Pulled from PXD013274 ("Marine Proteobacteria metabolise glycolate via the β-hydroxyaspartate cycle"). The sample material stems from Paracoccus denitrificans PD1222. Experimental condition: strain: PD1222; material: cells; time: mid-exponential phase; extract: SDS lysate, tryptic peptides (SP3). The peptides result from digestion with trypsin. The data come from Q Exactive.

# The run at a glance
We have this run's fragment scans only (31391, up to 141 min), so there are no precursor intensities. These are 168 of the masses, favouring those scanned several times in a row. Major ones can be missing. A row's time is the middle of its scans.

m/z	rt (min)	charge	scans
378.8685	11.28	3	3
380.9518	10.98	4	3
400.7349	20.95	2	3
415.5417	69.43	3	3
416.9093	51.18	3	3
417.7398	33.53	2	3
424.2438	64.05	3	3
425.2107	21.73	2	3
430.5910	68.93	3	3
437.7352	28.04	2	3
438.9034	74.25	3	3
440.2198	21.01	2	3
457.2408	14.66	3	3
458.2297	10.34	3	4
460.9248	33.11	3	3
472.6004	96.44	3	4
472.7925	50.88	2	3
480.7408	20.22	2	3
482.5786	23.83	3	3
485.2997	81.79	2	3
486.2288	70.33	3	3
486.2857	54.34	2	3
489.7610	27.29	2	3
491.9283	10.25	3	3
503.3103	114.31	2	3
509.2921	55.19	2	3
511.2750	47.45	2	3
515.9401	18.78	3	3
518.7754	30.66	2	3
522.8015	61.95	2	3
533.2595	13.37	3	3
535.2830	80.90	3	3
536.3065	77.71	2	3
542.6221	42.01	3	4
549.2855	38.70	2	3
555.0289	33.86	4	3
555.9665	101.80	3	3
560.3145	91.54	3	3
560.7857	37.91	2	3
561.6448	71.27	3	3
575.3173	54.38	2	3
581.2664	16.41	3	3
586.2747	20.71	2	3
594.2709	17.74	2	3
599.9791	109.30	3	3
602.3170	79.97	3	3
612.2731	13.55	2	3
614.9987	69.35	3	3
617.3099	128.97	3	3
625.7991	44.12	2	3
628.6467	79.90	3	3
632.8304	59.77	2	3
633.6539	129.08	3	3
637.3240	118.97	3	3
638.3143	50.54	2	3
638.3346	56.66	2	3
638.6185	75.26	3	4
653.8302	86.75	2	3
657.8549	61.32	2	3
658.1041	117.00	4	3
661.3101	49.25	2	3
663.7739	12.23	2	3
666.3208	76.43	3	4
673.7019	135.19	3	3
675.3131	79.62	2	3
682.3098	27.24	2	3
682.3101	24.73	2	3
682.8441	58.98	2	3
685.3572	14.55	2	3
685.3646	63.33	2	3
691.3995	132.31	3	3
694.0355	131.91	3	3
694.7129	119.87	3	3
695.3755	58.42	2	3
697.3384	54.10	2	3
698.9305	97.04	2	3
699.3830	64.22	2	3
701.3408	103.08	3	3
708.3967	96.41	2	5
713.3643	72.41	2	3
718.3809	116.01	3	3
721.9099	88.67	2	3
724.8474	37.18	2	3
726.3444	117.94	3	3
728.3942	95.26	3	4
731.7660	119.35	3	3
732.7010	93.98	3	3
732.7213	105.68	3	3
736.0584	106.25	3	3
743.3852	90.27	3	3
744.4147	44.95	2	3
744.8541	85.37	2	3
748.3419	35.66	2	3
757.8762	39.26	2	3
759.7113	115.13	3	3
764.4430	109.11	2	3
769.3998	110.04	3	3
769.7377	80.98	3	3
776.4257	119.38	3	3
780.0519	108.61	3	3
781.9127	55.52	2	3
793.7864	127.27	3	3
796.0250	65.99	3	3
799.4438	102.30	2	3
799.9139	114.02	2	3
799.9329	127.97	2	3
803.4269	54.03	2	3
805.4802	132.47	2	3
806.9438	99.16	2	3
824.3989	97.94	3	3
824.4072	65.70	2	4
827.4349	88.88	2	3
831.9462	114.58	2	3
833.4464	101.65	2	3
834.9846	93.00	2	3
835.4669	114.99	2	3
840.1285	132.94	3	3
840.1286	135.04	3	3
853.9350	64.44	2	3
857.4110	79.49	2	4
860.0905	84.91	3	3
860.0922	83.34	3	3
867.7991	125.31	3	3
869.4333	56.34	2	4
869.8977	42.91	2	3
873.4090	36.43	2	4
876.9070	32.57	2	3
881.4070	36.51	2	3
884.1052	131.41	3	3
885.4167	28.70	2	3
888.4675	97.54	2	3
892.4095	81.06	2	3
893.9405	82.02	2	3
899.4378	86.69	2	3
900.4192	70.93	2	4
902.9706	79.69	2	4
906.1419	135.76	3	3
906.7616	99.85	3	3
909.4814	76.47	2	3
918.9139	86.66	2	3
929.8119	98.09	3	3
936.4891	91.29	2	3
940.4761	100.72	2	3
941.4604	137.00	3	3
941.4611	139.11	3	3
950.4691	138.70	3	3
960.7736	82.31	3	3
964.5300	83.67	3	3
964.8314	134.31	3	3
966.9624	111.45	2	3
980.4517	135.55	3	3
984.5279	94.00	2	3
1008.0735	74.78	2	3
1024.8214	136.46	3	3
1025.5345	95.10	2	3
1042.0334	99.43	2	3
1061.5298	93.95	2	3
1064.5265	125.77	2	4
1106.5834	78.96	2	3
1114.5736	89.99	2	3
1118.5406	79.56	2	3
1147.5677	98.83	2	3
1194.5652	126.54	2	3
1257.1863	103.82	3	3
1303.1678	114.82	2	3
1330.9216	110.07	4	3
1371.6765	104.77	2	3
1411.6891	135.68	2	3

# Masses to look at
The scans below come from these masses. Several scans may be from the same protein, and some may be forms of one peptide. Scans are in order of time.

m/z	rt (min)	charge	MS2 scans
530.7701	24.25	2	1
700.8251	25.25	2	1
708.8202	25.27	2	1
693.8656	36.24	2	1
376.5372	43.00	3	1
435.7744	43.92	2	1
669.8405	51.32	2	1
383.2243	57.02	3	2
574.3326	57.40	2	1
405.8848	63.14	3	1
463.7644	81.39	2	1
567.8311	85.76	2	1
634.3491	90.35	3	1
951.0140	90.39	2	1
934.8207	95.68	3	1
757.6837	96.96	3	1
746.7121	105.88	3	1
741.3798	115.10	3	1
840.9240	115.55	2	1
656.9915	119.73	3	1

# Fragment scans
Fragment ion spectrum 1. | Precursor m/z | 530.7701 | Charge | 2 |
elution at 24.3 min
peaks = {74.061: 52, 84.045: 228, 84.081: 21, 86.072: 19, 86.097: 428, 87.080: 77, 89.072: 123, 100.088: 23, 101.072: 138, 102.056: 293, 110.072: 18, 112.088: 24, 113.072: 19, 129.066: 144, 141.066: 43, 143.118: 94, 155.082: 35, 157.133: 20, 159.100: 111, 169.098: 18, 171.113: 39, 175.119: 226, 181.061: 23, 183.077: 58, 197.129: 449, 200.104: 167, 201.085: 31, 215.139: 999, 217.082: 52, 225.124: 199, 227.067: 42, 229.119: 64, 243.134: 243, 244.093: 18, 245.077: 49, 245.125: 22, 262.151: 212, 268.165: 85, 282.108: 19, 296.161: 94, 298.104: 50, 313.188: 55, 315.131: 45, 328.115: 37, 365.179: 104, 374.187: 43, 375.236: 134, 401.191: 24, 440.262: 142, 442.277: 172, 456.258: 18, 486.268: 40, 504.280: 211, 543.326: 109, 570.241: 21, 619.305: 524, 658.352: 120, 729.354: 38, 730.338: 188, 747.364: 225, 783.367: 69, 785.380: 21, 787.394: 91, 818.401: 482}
ID: ELAQDELSR (90%)
Source protein: Peptide chain release factor 1 (prfA, A1B0G1)
Annotated peaks: a2 = 215.139 | y5 = 619.305 | y7 = 818.401 | immonium L/I = 86.097 | a1 = 102.056 | b2 = 243.134 | immonium E-H2O = 84.045 | y1 = 175.119 | y6 = 747.364 | y2 = 262.151 | y4 = 504.280 | b2-H2O = 225.124 | y6-NH3 = 730.338 | internal-AQ = 200.104 | immonium Q = 101.072 | y3 = 375.236 | y6-H2O²⁺ = 365.179 | b3-H2O = 296.161 | internal-LAQ = 313.188 | internal-DE-CO = 217.082 | internal-DE = 245.077 | internal-AQD = 315.131 | y6²⁺ = 374.187 | internal-DE-H2O = 227.067 | y4-H2O = 486.268 | y6-H2O = 729.354 | immonium R-NH3 = 112.088 | y7-NH3²⁺ = 401.191 | y2-NH3 = 245.125 | internal-QD = 244.093

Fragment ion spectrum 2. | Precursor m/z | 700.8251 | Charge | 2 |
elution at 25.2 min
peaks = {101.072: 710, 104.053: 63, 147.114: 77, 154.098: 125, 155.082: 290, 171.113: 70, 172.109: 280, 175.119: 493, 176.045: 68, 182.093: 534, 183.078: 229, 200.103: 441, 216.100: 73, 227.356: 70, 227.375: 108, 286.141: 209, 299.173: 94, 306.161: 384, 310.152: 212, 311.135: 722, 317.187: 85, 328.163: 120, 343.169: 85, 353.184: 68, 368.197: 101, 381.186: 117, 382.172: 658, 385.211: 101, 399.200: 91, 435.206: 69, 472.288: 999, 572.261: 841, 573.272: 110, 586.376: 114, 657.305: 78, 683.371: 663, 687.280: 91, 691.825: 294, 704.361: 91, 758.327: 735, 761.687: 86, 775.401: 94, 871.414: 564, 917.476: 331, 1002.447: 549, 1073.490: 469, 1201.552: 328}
ID: QAQAMLADHEMR (99%)
Source protein: Peptide chain release factor 1 (prfA, A1B0G1)
Annotated peaks: y4 = 572.261 | y6 = 758.327 | b3-NH3 = 311.135 | a1 = 101.072 | b4-NH3 = 382.172 | y7 = 871.414 | y8 = 1002.447 | b2-H2O = 182.093 | y1 = 175.119 | y9 = 1073.490 | b2 = 200.103 | y2 = 306.161 | y10 = 1201.552 | precursor-H2O²⁺ = 691.825 | a2 = 172.109 | b2-NH3 = 183.078 | b3-H2O = 310.152 | b3 = 328.163 | b4-H2O = 381.186 | b4 = 399.200 | y5 = 687.280 | y3 = 435.206 | immonium M = 104.053

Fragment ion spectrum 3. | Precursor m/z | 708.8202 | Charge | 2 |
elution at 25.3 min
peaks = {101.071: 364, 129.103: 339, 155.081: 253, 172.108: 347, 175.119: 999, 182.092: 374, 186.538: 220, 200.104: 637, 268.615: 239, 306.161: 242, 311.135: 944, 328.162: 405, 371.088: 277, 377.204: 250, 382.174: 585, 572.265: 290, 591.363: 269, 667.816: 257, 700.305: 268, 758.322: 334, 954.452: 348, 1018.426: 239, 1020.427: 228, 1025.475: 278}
Compared with scan 2, this peptide measures about 15.99 Da heavier. Recurring here: that scan's b2, b3, y1, y2, y4 and y6. Moved by the same mass: scan 2's y8 to 1018.426.
ID: QAQAM(ox)LADHEMR (99%)
Source protein: Peptide chain release factor 1 (prfA, A1B0G1)
Annotated peaks: y1 = 175.119 | b3-NH3 = 311.135 | b2 = 200.104 | b4-NH3 = 382.174 | b3 = 328.162 | b2-H2O = 182.092 | a1 = 101.071 | y8-CH4SO = 954.452 | a2 = 172.108 | y6 = 758.322 | y4 = 572.265 | precursor-NH3²⁺ = 700.305 | y2 = 306.161 | y8 = 1018.426

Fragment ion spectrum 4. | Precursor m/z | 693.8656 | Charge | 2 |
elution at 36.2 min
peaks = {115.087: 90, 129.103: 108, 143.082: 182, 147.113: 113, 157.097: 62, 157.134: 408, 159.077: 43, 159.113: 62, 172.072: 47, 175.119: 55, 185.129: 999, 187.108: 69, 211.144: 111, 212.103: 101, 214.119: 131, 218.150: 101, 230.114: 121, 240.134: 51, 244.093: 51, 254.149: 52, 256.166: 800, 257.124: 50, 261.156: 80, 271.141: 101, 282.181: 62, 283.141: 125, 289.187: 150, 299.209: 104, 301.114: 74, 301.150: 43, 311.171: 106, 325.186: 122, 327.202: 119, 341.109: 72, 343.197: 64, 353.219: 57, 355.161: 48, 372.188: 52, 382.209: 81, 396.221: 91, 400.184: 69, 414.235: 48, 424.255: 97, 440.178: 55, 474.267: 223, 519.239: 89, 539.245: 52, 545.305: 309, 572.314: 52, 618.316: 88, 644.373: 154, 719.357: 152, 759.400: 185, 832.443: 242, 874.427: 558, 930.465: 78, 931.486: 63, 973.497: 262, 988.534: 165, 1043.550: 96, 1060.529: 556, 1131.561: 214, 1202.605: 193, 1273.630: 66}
ID: IAAASVDDVAGQAAK (99%)
Source protein: DUF808 domain-containing protein (Pden_2188, A1B436)
Annotated peaks: b2 = 185.129 | b3 = 256.166 | y9 = 874.427 | y11 = 1060.529 | a2 = 157.134 | y6 = 545.305 | y10 = 973.497 | y5 = 474.267 | y12 = 1131.561 | y13 = 1202.605 | y8 = 759.400 | internal-AA = 143.082 | y7 = 644.373 | y3 = 289.187 | internal-AAA = 214.119 | internal-AAS = 230.114 | b4 = 327.202 | y1 = 147.113 | y1-H2O = 129.103 | a4 = 299.209 | y2 = 218.150 | internal-QAA = 271.141 | internal-AAS-H2O = 212.103 | b5-H2O = 396.221 | internal-AA-CO = 115.087 | internal-SV = 187.108 | y14 = 1273.630 | internal-SV-CO = 159.113 | internal-AGQ = 257.124 | b5 = 414.235 | internal-AS = 159.077 | internal-AAAS = 301.150

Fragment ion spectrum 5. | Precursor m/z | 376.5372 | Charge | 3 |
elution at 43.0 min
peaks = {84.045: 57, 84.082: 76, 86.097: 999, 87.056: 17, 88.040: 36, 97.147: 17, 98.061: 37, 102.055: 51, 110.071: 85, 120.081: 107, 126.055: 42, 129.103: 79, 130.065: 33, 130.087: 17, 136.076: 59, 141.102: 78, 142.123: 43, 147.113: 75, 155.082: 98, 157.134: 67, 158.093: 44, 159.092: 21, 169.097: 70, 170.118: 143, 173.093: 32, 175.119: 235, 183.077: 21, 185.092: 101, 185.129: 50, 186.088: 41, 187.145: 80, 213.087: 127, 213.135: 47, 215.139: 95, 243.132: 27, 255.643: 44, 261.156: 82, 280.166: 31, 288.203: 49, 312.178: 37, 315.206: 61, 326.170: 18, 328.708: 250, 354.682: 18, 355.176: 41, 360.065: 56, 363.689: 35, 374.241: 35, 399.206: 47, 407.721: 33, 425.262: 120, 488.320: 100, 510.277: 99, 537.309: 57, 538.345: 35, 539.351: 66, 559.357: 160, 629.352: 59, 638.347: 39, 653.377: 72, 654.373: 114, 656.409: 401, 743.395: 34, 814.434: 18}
ID: EAIANGFHLR (99%)
Source protein: DUF924 domain-containing protein (Pden_0612, A1AZN0)
Annotated peaks: immonium L/I = 86.097 | y1 = 175.119 | y3 = 425.262 | immonium F = 120.081 | immonium H = 110.071 | y5 = 629.352 | immonium E-H2O = 84.045 | a1 = 102.055 | y2 = 288.203 | y3²⁺ = 213.135 | y7-NH3²⁺ = 399.206 | y1-NH3 = 158.093 | y6-NH3²⁺ = 363.689 | y6 = 743.395 | y7²⁺ = 407.721 | a2 = 173.093 | b2-H2O = 183.077 | y7 = 814.434 | immonium N = 87.056

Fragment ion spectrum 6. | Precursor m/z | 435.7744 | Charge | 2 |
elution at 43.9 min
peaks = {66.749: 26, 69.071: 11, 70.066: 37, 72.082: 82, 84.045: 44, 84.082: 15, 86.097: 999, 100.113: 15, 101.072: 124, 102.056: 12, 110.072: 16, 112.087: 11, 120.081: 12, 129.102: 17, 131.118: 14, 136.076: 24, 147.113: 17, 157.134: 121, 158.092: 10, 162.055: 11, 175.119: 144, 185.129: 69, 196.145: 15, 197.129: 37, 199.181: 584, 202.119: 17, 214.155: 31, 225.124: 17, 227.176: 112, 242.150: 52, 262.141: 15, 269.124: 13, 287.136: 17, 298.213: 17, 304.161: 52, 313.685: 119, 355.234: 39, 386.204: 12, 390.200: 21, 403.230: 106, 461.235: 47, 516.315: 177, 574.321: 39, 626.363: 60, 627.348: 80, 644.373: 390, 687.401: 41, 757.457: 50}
ID: LIQIVER (99%)
Source protein: Peptide chain release factor 1 (prfA, A1B0G1)
Annotated peaks: immonium L/I = 86.097 | a2 = 199.181 | y5 = 644.373 | y4 = 516.315 | y1 = 175.119 | immonium Q = 101.072 | y5-H2O²⁺ = 313.685 | b2 = 227.176 | y3 = 403.230 | immonium V = 72.082 | y5-NH3 = 627.348 | y5-H2O = 626.363 | internal-IQ = 242.150 | y2 = 304.161 | y6 = 757.457 | immonium E-H2O = 84.045 | b3 = 355.234 | internal-IQ-CO = 214.155 | y2-NH3 = 287.136 | immonium E = 102.056 | y3-NH3 = 386.204 | immonium R-NH3 = 112.087 | y1-NH3 = 158.092

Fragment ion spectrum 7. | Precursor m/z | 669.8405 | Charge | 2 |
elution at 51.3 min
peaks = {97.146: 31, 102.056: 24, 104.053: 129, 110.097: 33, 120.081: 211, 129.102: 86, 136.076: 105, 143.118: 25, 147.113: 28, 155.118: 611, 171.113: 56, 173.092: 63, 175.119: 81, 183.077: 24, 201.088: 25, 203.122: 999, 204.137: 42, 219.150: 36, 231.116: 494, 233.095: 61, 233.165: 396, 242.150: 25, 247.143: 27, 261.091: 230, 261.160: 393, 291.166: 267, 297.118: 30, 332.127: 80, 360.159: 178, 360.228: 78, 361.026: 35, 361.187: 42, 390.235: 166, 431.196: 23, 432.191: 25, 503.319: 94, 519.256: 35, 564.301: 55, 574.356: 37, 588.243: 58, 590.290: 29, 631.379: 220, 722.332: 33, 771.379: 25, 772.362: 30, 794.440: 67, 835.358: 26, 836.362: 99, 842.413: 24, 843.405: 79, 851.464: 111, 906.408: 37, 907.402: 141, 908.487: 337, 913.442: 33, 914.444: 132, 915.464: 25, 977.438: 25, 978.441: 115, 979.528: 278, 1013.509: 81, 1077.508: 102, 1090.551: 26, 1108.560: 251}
ID: VMEAGGYGALVSGK (99%)
Source protein: DUF924 domain-containing protein (Pden_0612, A1AZN0)
Annotated peaks: a2 = 203.122 | b2 = 231.116 | y10 = 908.487 | y11 = 979.528 | y3 = 291.166 | y12 = 1108.560 | internal-ME = 261.091 | y7 = 631.379 | b3 = 360.159 | y4 = 390.235 | immonium M = 104.053 | y9 = 851.464 | immonium Y = 136.076 | b9 = 836.362 | y5 = 503.319 | y1-H2O = 129.102 | internal-MEA = 332.127 | y8 = 794.440 | internal-EA-CO = 173.092 | internal-ME-CO = 233.095 | y2 = 204.137 | y6 = 574.356 | y1 = 147.113 | y12-H2O = 1090.551 | internal-EA = 201.088 | internal-GAL = 242.150 | immonium E = 102.056 | internal-EA-H2O = 183.077 | b4 = 431.196

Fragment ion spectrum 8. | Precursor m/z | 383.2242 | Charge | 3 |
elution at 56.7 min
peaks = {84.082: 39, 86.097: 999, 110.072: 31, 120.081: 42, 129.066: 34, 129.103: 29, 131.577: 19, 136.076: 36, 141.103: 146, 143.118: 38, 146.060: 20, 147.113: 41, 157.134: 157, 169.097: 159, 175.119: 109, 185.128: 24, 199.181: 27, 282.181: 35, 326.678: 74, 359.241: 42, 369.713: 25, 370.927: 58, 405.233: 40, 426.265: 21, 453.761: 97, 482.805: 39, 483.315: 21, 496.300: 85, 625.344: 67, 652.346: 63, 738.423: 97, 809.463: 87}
ID: AGLPALEHALR (99%)
Source protein: Peptide chain release factor 1 (prfA, A1B0G1)
Annotated peaks: immonium L/I = 86.097 | internal-PA = 169.097 | internal-AL-CO = 157.134 | internal-PA-CO = 141.103 | y1 = 175.119 | y8²⁺ = 453.761 | y6 = 738.423 | y7 = 809.463 | y4 = 496.300 | y5 = 625.344 | y3 = 359.241 | y7²⁺ = 405.233 | internal-LPA = 282.181 | b2 = 129.066 | immonium H = 110.072 | y6²⁺ = 369.713 | internal-AL = 185.128

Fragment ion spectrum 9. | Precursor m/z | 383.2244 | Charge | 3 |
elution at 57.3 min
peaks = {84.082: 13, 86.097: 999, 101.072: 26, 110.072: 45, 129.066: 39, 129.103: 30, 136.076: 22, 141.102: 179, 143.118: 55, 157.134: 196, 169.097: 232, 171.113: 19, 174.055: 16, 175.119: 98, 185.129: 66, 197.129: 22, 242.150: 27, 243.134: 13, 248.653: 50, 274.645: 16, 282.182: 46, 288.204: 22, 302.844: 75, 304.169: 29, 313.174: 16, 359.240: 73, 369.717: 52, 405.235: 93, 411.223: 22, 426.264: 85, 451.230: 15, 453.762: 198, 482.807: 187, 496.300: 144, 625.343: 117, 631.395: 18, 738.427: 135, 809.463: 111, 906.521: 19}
Same precursor as scan 8. The peaks in common include scan 8's y3, y4, y5, y6, y6²⁺, y7, y7²⁺ and y8²⁺.
ID: AGLPALEHALR (99%)
Source protein: Peptide chain release factor 1 (prfA, A1B0G1)
Annotated peaks: immonium L/I = 86.097 | internal-PA = 169.097 | y8²⁺ = 453.762 | internal-AL-CO = 157.134 | internal-PA-CO = 141.102 | y4 = 496.300 | y6 = 738.427 | y5 = 625.343 | y7 = 809.463 | y1 = 175.119 | y7²⁺ = 405.235 | y8³⁺ = 302.844 | y3 = 359.240 | internal-AL = 185.129 | internal-GL-CO = 143.118 | y6²⁺ = 369.717 | y4²⁺ = 248.653 | internal-LPA = 282.182 | immonium H = 110.072 | b2 = 129.066 | y5-H2O²⁺ = 304.169 | b3 = 242.150 | a2 = 101.072 | internal-PALE = 411.223 | y2 = 288.204 | internal-GL = 171.113 | y8 = 906.521 | y5²⁺ = 313.174 | internal-ALEH = 451.230 | internal-LE = 243.134

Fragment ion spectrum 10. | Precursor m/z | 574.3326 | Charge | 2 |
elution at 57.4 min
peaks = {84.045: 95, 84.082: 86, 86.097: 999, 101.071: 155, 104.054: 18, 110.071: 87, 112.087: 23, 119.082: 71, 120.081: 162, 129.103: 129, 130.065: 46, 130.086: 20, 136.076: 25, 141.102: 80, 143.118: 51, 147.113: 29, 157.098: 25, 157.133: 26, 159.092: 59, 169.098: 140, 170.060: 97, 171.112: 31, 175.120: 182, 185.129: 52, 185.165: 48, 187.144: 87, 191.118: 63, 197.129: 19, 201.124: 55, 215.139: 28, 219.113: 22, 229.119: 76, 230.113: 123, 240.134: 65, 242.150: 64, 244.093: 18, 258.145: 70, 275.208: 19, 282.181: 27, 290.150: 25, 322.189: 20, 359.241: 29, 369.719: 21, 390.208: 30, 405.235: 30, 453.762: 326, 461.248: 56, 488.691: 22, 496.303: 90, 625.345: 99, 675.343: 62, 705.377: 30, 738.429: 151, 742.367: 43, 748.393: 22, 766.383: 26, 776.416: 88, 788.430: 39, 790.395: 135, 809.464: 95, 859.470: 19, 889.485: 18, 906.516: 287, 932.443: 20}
Same neutral mass as scan 8, at another charge. Shared peaks include scan 8's y3, y4, y5, y6, y6²⁺, y7, y7²⁺ and y8²⁺.
ID: AGLPALEHALR (99%)
Source protein: Peptide chain release factor 1 (prfA, A1B0G1)
Annotated peaks: immonium L/I = 86.097 | y8²⁺ = 453.762 | y8 = 906.516 | y1 = 175.120 | a2 = 101.071 | y6 = 738.429 | internal-PA = 169.098 | y5 = 625.345 | immonium E-H2O = 84.045 | y7 = 809.464 | y4 = 496.303 | immonium H = 110.071 | internal-PA-CO = 141.102 | b3 = 242.150 | internal-AL = 185.129 | internal-GL-CO = 143.118 | internal-GL = 171.112 | y7²⁺ = 405.235 | y3 = 359.241 | internal-LPA = 282.181 | internal-AL-CO = 157.133 | immonium R-NH3 = 112.087 | y6²⁺ = 369.719 | internal-HAL = 322.189 | y8-NH3 = 889.485

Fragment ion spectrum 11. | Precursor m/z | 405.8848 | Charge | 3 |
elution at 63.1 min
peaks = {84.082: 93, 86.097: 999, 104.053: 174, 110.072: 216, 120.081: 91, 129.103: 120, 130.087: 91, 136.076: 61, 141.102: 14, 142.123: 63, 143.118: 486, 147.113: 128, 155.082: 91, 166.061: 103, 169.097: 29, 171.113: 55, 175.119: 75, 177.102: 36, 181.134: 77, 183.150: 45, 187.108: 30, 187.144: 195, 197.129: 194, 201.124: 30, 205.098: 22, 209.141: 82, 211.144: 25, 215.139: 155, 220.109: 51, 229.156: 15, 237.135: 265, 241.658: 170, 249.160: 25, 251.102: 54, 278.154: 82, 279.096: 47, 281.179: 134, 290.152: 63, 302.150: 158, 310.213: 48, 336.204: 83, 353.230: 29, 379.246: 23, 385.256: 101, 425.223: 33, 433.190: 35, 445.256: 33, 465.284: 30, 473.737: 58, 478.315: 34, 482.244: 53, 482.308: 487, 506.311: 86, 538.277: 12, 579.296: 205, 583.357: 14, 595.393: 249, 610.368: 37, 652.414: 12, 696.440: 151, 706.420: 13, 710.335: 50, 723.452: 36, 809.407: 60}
ID: GIVHVMPGFMK (99%)
Source protein: DUF808 domain-containing protein (Pden_2188, A1B436)
Annotated peaks: immonium L/I = 86.097 | a2 = 143.118 | internal-VH = 237.135 | immonium H = 110.072 | y5 = 579.296 | immonium M = 104.053 | internal-PGF = 302.150 | y1 = 147.113 | y1-H2O = 129.103 | immonium K-NH3 = 84.082 | internal-PG = 155.082 | y1-NH3 = 130.087 | immonium F = 120.081 | b5 = 506.311 | internal-VHV = 336.204 | y2 = 278.154 | internal-VH-CO = 209.141 | y5²⁺ = 290.152 | y7 = 809.407 | y8²⁺ = 473.737 | b2 = 171.113 | y4 = 482.244 | y6 = 710.335 | internal-GF-CO = 177.102 | internal-MPGF = 433.190 | a5 = 478.315 | y3 = 425.223 | internal-GF = 205.098
Another precursor seems to contribute: ITLPPLR/2 at m/z 405.27, with y1 = 175.119 | b2 = 215.139 | y3 = 385.256 | y4 = 482.308 | y5 = 595.393 | y6 = 696.440

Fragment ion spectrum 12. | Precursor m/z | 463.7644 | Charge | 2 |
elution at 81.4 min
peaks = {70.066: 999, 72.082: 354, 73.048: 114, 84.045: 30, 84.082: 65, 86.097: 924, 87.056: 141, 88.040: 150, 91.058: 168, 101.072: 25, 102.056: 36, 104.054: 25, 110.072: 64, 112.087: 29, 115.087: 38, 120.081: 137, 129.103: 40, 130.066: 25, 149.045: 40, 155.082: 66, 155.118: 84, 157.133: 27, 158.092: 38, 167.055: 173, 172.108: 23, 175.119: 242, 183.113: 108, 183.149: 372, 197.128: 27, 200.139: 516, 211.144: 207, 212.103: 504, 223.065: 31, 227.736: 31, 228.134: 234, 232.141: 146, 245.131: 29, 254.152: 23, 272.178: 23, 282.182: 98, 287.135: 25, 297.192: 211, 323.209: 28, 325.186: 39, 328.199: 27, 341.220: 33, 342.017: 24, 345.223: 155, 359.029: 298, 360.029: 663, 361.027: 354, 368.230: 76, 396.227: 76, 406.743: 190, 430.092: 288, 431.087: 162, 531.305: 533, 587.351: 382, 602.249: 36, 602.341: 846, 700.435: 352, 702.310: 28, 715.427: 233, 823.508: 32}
ID: GGPLAWLGR (99%)
Source protein: DUF808 domain-containing protein (Pden_2188, A1B436)
Annotated peaks: immonium P = 70.066 | immonium L/I = 86.097 | y5 = 602.341 | y4 = 531.305 | b3 = 212.103 | internal-PL-CO = 183.149 | y1 = 175.119 | y6 = 715.427 | a4 = 297.192 | internal-PL = 211.144 | y7²⁺ = 406.743 | y3 = 345.223 | y2 = 232.141 | a2 = 87.056 | internal-PLA = 282.182 | a5 = 368.230 | b5 = 396.227 | internal-GP = 155.082 | b4 = 325.186 | y1-NH3 = 158.092 | immonium R-NH3 = 112.087 | y3-NH3 = 328.199

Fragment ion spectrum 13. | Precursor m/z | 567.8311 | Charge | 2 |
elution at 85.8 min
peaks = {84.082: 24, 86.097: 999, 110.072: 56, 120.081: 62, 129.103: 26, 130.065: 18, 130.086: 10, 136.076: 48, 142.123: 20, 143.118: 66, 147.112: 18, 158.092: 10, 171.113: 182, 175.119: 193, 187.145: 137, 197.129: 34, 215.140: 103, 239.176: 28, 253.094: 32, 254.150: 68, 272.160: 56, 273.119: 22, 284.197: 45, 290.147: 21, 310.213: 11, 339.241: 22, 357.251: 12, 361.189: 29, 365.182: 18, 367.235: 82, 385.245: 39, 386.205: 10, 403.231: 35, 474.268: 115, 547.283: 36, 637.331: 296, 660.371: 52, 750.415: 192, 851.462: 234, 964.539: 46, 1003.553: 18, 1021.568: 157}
ID: IGLTLYALDR (99%)
Source protein: Peptide chain release factor 1 (prfA, A1B0G1)
Annotated peaks: immonium L/I = 86.097 | y5 = 637.331 | y7 = 851.462 | y1 = 175.119 | y6 = 750.415 | b2 = 171.113 | y9 = 1021.568 | internal-LT-CO = 187.145 | y4 = 474.268 | internal-LT = 215.140 | b4-H2O = 367.235 | internal-GLT-H2O = 254.150 | a2 = 143.118 | internal-GLT = 272.160 | immonium Y = 136.076 | y8 = 964.539 | b3 = 284.197 | b4 = 385.245 | y3 = 403.231 | internal-LT-H2O = 197.129 | y2-NH3 = 273.119 | y2 = 290.147 | y9-H2O = 1003.553 | a4 = 357.251 | y1-NH3 = 158.092 | y3-NH3 = 386.205

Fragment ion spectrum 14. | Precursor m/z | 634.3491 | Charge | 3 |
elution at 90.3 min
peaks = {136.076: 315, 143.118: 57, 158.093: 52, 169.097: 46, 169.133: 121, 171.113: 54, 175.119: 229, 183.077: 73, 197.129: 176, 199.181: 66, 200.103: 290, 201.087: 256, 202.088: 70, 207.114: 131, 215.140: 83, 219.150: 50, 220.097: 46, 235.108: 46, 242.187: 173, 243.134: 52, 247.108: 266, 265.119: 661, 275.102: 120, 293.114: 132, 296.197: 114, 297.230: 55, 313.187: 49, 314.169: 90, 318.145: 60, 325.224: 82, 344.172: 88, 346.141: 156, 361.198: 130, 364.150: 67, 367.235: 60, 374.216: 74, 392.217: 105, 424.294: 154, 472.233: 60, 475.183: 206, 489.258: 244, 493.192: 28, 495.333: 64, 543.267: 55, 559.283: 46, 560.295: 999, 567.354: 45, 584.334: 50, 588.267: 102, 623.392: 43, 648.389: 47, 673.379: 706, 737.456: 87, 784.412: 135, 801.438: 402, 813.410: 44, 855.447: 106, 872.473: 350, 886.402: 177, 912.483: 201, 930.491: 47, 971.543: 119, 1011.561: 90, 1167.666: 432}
ID: EYAELKPVVAQIAQWR (99%)
Source protein: Peptide chain release factor 1 (prfA, A1B0G1)
Annotated peaks: y4 = 560.295 | y5 = 673.379 | a2 = 265.119 | y10 = 1167.666 | y6 = 801.438 | y7 = 872.473 | immonium Y = 136.076 | internal-AQ = 200.103 | internal-AE = 201.087 | y3 = 489.258 | y1 = 175.119 | b4-H2O = 475.183 | b8-H2O = 912.483 | internal-PV = 197.129 | internal-LK = 242.187 | b3-H2O = 346.141 | internal-KPVV = 424.294 | y6-NH3 = 784.412 | b2 = 293.114 | internal-YA-CO = 207.114 | y2 = 361.198 | internal-PV-CO = 169.133 | b2-H2O = 275.102 | y8 = 971.543 | internal-PVV = 296.197 | y7-NH3 = 855.447 | b5-H2O = 588.267 | b9-H2O = 1011.561 | internal-AEL = 314.169 | y2-NH3 = 344.172 | internal-EL-CO = 215.140 | internal-KPV = 325.224 | internal-AE-H2O = 183.077 | b3 = 364.150 | y3-NH3 = 472.233 | internal-PVVA = 367.235 | internal-VA-CO = 143.118 | y4-NH3 = 543.267 | internal-VA = 171.113 | y1-NH3 = 158.093 | internal-EL = 243.134 | y10²⁺ = 584.334 | internal-AQI = 313.187 | y11²⁺ = 648.389 | b8 = 930.491 | internal-YA = 235.108 | b7-H2O = 813.410 | b4 = 493.192

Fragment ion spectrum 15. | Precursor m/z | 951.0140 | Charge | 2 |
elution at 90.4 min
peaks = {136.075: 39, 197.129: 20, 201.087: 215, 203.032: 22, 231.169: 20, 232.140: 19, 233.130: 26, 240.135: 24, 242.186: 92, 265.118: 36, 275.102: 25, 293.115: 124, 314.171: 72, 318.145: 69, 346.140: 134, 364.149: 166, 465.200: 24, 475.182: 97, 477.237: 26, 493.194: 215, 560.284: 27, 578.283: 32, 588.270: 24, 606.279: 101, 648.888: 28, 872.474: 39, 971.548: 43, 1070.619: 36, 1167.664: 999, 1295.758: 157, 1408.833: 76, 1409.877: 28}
Same neutral mass as scan 14, at another charge and at about the same time. Recurring here: that scan's b2, b3, b4, y4, y7, y8 and y10.
ID: EYAELKPVVAQIAQWR (99%)
Source protein: Peptide chain release factor 1 (prfA, A1B0G1)
Annotated peaks: y10 = 1167.664 | internal-AE = 201.087 | b4 = 493.194 | b3 = 364.149 | y11 = 1295.758 | b3-H2O = 346.140 | b2 = 293.115 | b5 = 606.279 | b4-H2O = 475.182 | internal-LK = 242.186 | y12 = 1408.833 | internal-AEL = 314.171 | y8 = 971.548 | y7 = 872.474 | immonium Y = 136.075 | a2 = 265.118 | y9 = 1070.619 | a5 = 578.283 | y4 = 560.284 | internal-YAEL = 477.237 | b2-H2O = 275.102 | b5-H2O = 588.270 | a4 = 465.200 | internal-PV = 197.129

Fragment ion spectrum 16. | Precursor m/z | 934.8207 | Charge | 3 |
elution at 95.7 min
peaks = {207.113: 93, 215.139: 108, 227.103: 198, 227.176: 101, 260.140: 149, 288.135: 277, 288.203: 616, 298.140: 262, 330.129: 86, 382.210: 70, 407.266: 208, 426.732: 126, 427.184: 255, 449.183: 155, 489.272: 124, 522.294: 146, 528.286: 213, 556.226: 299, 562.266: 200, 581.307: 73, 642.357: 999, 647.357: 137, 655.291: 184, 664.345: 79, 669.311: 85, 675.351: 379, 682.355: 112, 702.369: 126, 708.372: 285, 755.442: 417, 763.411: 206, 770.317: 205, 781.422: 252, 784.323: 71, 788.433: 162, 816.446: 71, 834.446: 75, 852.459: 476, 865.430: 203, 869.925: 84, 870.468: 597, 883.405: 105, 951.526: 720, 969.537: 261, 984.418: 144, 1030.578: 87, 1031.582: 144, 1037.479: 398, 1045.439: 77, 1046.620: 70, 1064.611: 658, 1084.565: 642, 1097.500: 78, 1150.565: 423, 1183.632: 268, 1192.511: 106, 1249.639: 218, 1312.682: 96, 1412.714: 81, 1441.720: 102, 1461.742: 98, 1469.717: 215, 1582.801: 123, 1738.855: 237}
ID: IHTSAATVAVLPEAEEVDVDIPAADIR (99%)
Source protein: Peptide chain release factor 1 (prfA, A1B0G1)
Annotated peaks: y6 = 642.357 | b10 = 951.526 | b11 = 1064.611 | y10 = 1084.565 | y2 = 288.203 | y8 = 870.468 | b9 = 852.459 | y7 = 755.442 | internal-PEAEE = 556.226 | y11 = 1183.632 | internal-PEA = 298.140 | y9 = 969.537 | internal-PEAE = 427.184 | b8 = 781.422 | y16 = 1738.855 | b8-H2O = 763.411 | internal-PE = 227.103 | internal-PEAEEV = 655.291 | b9²⁺ = 426.732 | b7 = 682.355 | y13 = 1441.720 | y12 = 1312.682 | internal-EAE = 330.129 | y16²⁺ = 869.925 | b7-H2O = 664.345 | b9-H2O = 834.446 | b6 = 581.307 | b8-H2O²⁺ = 382.210

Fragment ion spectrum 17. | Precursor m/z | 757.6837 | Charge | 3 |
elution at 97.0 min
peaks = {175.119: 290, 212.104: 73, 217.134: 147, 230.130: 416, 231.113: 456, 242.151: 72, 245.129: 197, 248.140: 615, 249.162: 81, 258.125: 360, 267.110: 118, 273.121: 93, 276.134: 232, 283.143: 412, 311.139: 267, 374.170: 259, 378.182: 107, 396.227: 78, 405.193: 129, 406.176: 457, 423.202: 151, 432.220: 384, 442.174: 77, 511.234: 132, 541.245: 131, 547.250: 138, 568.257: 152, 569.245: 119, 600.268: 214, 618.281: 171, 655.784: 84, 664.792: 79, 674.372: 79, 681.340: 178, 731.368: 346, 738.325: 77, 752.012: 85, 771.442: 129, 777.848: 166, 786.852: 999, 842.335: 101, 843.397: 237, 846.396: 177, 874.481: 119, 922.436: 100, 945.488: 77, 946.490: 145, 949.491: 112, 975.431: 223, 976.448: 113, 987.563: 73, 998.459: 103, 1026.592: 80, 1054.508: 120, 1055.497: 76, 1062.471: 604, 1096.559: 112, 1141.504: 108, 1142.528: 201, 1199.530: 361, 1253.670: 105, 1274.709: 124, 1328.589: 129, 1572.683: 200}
ID: QFFYLPFEHSEDLADQER (99%)
Source protein: DUF924 domain-containing protein (Pden_0612, A1AZN0)
Annotated peaks: y13²⁺ = 786.852 | a2 = 248.140 | y9 = 1062.471 | b3-NH3 = 406.176 | internal-FY-CO = 283.143 | y3 = 432.220 | y10 = 1199.530 | b2-H2O = 258.125 | y6 = 731.368 | y1 = 175.119 | internal-FY = 311.139 | internal-PFE = 374.170 | y14²⁺ = 843.397 | b2 = 276.134 | y8 = 975.431 | y10²⁺ = 600.268 | y13 = 1572.683 | internal-PF = 245.129 | b5-H2O = 681.340 | y7 = 846.396 | y5 = 618.281 | y13-H2O²⁺ = 777.848 | b4-H2O = 568.257 | b3 = 423.202 | internal-PF-CO = 217.134 | y4 = 547.250 | internal-PFEH = 511.234 | b3-H2O = 405.193 | b8-H2O = 1054.508 | b4-NH3 = 569.245 | internal-EH = 267.110 | y16²⁺ = 998.459 | precursor-NH3³⁺ = 752.012 | y11-H2O²⁺ = 655.784 | y11²⁺ = 664.792 | y12²⁺ = 738.325 | b8-NH3 = 1055.497

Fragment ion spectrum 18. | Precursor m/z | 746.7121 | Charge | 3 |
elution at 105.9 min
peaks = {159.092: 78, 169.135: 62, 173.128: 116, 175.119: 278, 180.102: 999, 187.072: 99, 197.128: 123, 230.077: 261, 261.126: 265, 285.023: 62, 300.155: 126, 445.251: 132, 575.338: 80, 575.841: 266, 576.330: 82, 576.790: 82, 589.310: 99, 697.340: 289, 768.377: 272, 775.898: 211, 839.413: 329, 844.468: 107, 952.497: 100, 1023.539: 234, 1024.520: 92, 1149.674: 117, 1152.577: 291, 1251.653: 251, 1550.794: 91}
ID: IM(ox)QGEIGEIVEALAAHDQAAR (99%)
Source protein: Peptide chain release factor 1 (prfA, A1B0G1)
Annotated peaks: y8 = 839.413 | y11 = 1152.577 | y6 = 697.340 | y1 = 175.119 | y7 = 768.377 | b2 = 261.126 | y12 = 1251.653 | y10 = 1023.539 | y15²⁺ = 775.898 | y4 = 445.251 | internal-GEI = 300.155 | b2-CH4SO = 197.128 | y9 = 952.497 | internal-GE = 187.072 | y15 = 1550.794 | y11²⁺ = 576.790

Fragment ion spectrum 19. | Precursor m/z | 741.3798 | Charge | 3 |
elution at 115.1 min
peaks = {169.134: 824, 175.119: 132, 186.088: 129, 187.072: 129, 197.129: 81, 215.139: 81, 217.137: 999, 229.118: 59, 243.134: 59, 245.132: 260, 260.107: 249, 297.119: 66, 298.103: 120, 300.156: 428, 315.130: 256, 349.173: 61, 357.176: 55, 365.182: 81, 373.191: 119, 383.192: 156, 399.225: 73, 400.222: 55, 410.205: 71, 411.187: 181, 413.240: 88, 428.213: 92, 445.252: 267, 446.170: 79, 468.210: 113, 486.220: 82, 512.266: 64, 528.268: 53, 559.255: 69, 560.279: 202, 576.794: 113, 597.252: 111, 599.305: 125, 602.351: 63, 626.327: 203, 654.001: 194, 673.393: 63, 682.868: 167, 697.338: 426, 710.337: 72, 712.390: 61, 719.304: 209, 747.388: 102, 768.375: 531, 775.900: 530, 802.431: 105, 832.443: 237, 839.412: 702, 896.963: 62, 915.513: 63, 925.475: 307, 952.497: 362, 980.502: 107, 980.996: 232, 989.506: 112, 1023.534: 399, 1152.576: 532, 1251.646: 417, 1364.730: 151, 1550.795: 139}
Relative to scan 18, this peptide measures about 16.00 Da lighter. Recurring here: that scan's y8, y9, y10, y11, y11²⁺, y12, y15 and y15²⁺. Shifted by that mass: that scan's b2 to 245.132.
ID: IMQGEIGEIVEALAAHDQAAR (99%)
Source protein: Peptide chain release factor 1 (prfA, A1B0G1)
Annotated peaks: a2 = 217.137 | y8 = 839.412 | y11 = 1152.576 | y7 = 768.375 | y15²⁺ = 775.900 | internal-GEI = 300.156 | y6 = 697.338 | y12 = 1251.646 | y10 = 1023.534 | y9 = 952.497 | y18²⁺ = 925.475 | y4 = 445.252 | b2 = 245.132 | internal-QGE = 315.130 | internal-MQ = 260.107 | y16²⁺ = 832.443 | y19-NH3²⁺ = 980.996 | y12²⁺ = 626.327 | y5 = 560.279 | y13²⁺ = 682.868 | y13 = 1364.730 | y15 = 1550.795 | y1 = 175.119 | internal-GE = 187.072 | internal-QG = 186.088 | b3 = 373.191 | y11²⁺ = 576.794 | y19²⁺ = 989.506 | y19-H2O²⁺ = 980.502 | y14²⁺ = 747.388 | internal-QGEI = 428.213 | internal-IGEI = 413.240 | internal-MQGE = 446.170 | internal-GEIV = 399.225 | b5 = 559.255 | internal-QGE-H2O = 297.119 | y10²⁺ = 512.266 | y17²⁺ = 896.963 | y6²⁺ = 349.173 | internal-VE = 229.118 | internal-EI = 243.134 | internal-GEIG = 357.176
Another precursor seems to contribute: ITEATIDYLSAQIEAGAEVVK/3 at m/z 741.06, with b2 = 215.139 | y6 = 602.351 | y7 = 673.393 | y8 = 802.431 | y9 = 915.513

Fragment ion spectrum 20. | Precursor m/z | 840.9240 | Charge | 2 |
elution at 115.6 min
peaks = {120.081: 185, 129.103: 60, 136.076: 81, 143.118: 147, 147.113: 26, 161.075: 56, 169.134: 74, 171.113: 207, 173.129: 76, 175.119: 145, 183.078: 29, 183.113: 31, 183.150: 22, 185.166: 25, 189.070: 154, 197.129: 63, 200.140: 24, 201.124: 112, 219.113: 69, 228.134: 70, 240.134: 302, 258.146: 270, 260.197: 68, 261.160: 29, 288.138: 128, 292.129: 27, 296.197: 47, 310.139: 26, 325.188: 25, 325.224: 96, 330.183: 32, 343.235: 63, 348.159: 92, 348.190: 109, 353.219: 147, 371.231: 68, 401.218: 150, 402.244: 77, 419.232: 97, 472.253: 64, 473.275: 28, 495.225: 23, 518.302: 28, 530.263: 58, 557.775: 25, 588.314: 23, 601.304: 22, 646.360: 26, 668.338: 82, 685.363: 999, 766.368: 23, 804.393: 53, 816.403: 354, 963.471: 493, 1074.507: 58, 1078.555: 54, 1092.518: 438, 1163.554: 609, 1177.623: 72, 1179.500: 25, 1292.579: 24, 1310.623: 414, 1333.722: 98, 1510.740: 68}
ID: AVSLFAEFMPGENLR (99%)
Source protein: DUF924 domain-containing protein (Pden_0612, A1AZN0)
Annotated peaks: y6 = 685.363 | y10 = 1163.554 | y8 = 963.471 | y9 = 1092.518 | y11 = 1310.623 | y7 = 816.403 | b3-H2O = 240.134 | b3 = 258.146 | b2 = 171.113 | immonium F = 120.081 | a2 = 143.118 | b4-H2O = 353.219 | y1 = 175.119 | internal-SL = 201.124 | internal-SLF = 348.190 | internal-SLFA = 419.232 | y6-NH3 = 668.338 | y3 = 402.244 | internal-SL-CO = 173.129 | internal-NL = 228.134 | internal-FA = 219.113 | y13 = 1510.740 | b4 = 371.231 | a4 = 343.235 | y9-H2O = 1074.507 | internal-SLF-H2O = 330.183 | internal-SL-H2O = 183.113 | internal-LF = 261.160 | b5 = 518.302 | internal-NL-CO = 200.140 | internal-FAEF = 495.225 | y5 = 588.314

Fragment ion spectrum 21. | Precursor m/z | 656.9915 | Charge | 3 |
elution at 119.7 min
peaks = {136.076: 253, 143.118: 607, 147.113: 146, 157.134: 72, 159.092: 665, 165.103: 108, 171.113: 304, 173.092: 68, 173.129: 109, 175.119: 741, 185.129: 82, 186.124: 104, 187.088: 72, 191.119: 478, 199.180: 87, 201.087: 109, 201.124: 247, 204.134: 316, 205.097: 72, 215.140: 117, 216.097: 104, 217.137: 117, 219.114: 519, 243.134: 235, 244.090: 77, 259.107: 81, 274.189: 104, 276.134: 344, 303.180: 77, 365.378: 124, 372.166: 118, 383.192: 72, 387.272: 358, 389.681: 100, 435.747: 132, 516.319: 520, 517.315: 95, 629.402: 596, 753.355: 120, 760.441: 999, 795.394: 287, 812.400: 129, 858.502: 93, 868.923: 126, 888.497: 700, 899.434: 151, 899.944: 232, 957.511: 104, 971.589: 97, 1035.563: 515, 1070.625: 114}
ID: FAESQGWQFQMLELVR (99%)
Source protein: Peptide chain release factor 1 (prfA, A1B0G1)
Annotated peaks: y6 = 760.441 | y1 = 175.119 | y7 = 888.497 | immonium W = 159.092 | y5 = 629.402 | y4 = 516.319 | b2 = 219.114 | y8 = 1035.563 | a2 = 191.119 | y3 = 387.272 | internal-QF = 276.134 | internal-LE = 243.134 | y7-H2O²⁺ = 435.747 | internal-QGW = 372.166 | internal-LE-CO = 215.140 | internal-AE = 201.087 | y2 = 274.189 | internal-SQ = 216.097 | internal-AE-CO = 173.092

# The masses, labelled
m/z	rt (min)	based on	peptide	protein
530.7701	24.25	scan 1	ELAQDELSR	prfA
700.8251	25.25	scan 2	QAQAMLADHEMR	prfA
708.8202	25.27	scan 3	QAQAM(ox)LADHEMR	prfA
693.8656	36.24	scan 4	IAAASVDDVAGQAAK	DUF808 domain-containing protein (A1B436)
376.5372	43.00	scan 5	EAIANGFHLR	DUF924 domain-containing protein (A1AZN0)
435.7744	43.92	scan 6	LIQIVER	prfA
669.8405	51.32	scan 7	VMEAGGYGALVSGK	DUF924 domain-containing protein (A1AZN0)
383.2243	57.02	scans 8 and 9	AGLPALEHALR	prfA
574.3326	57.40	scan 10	AGLPALEHALR	prfA
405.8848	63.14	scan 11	GIVHVMPGFMK	DUF808 domain-containing protein (A1B436)
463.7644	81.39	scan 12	GGPLAWLGR	DUF808 domain-containing protein (A1B436)
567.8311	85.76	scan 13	IGLTLYALDR	prfA
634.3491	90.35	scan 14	EYAELKPVVAQIAQWR	prfA
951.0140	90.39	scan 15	EYAELKPVVAQIAQWR	prfA
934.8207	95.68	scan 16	IHTSAATVAVLPEAEEVDVDIPAADIR	prfA
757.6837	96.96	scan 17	QFFYLPFEHSEDLADQER	DUF924 domain-containing protein (A1AZN0)
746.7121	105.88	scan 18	IM(ox)QGEIGEIVEALAAHDQAAR	prfA
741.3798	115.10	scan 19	IMQGEIGEIVEALAAHDQAAR	prfA
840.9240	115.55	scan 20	AVSLFAEFMPGENLR	DUF924 domain-containing protein (A1AZN0)
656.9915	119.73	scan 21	FAESQGWQFQMLELVR	prfA

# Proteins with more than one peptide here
- Scans 1, 2, 3, 6, 8, 9, 10, 13, 14, 15, 16, 18, 19 and 21: 9 peptides of Peptide chain release factor 1 (prfA, A1B0G1). These scans cover residues 7-13, 36-51, 59-79, 82-92, 133-148, 191-217 and 315-345 of its 351 residues.
- Scans 4, 11 and 12: 3 peptides of DUF808 domain-containing protein (Pden_2188, A1B436). These scans cover residues 17-31 and 208-227 of its 322 residues.
- Scans 5, 7, 17 and 20: 4 peptides of DUF924 domain-containing protein (Pden_0612, A1AZN0). These scans cover residues 93-102, 109-141 and 174-187 of its 193 residues.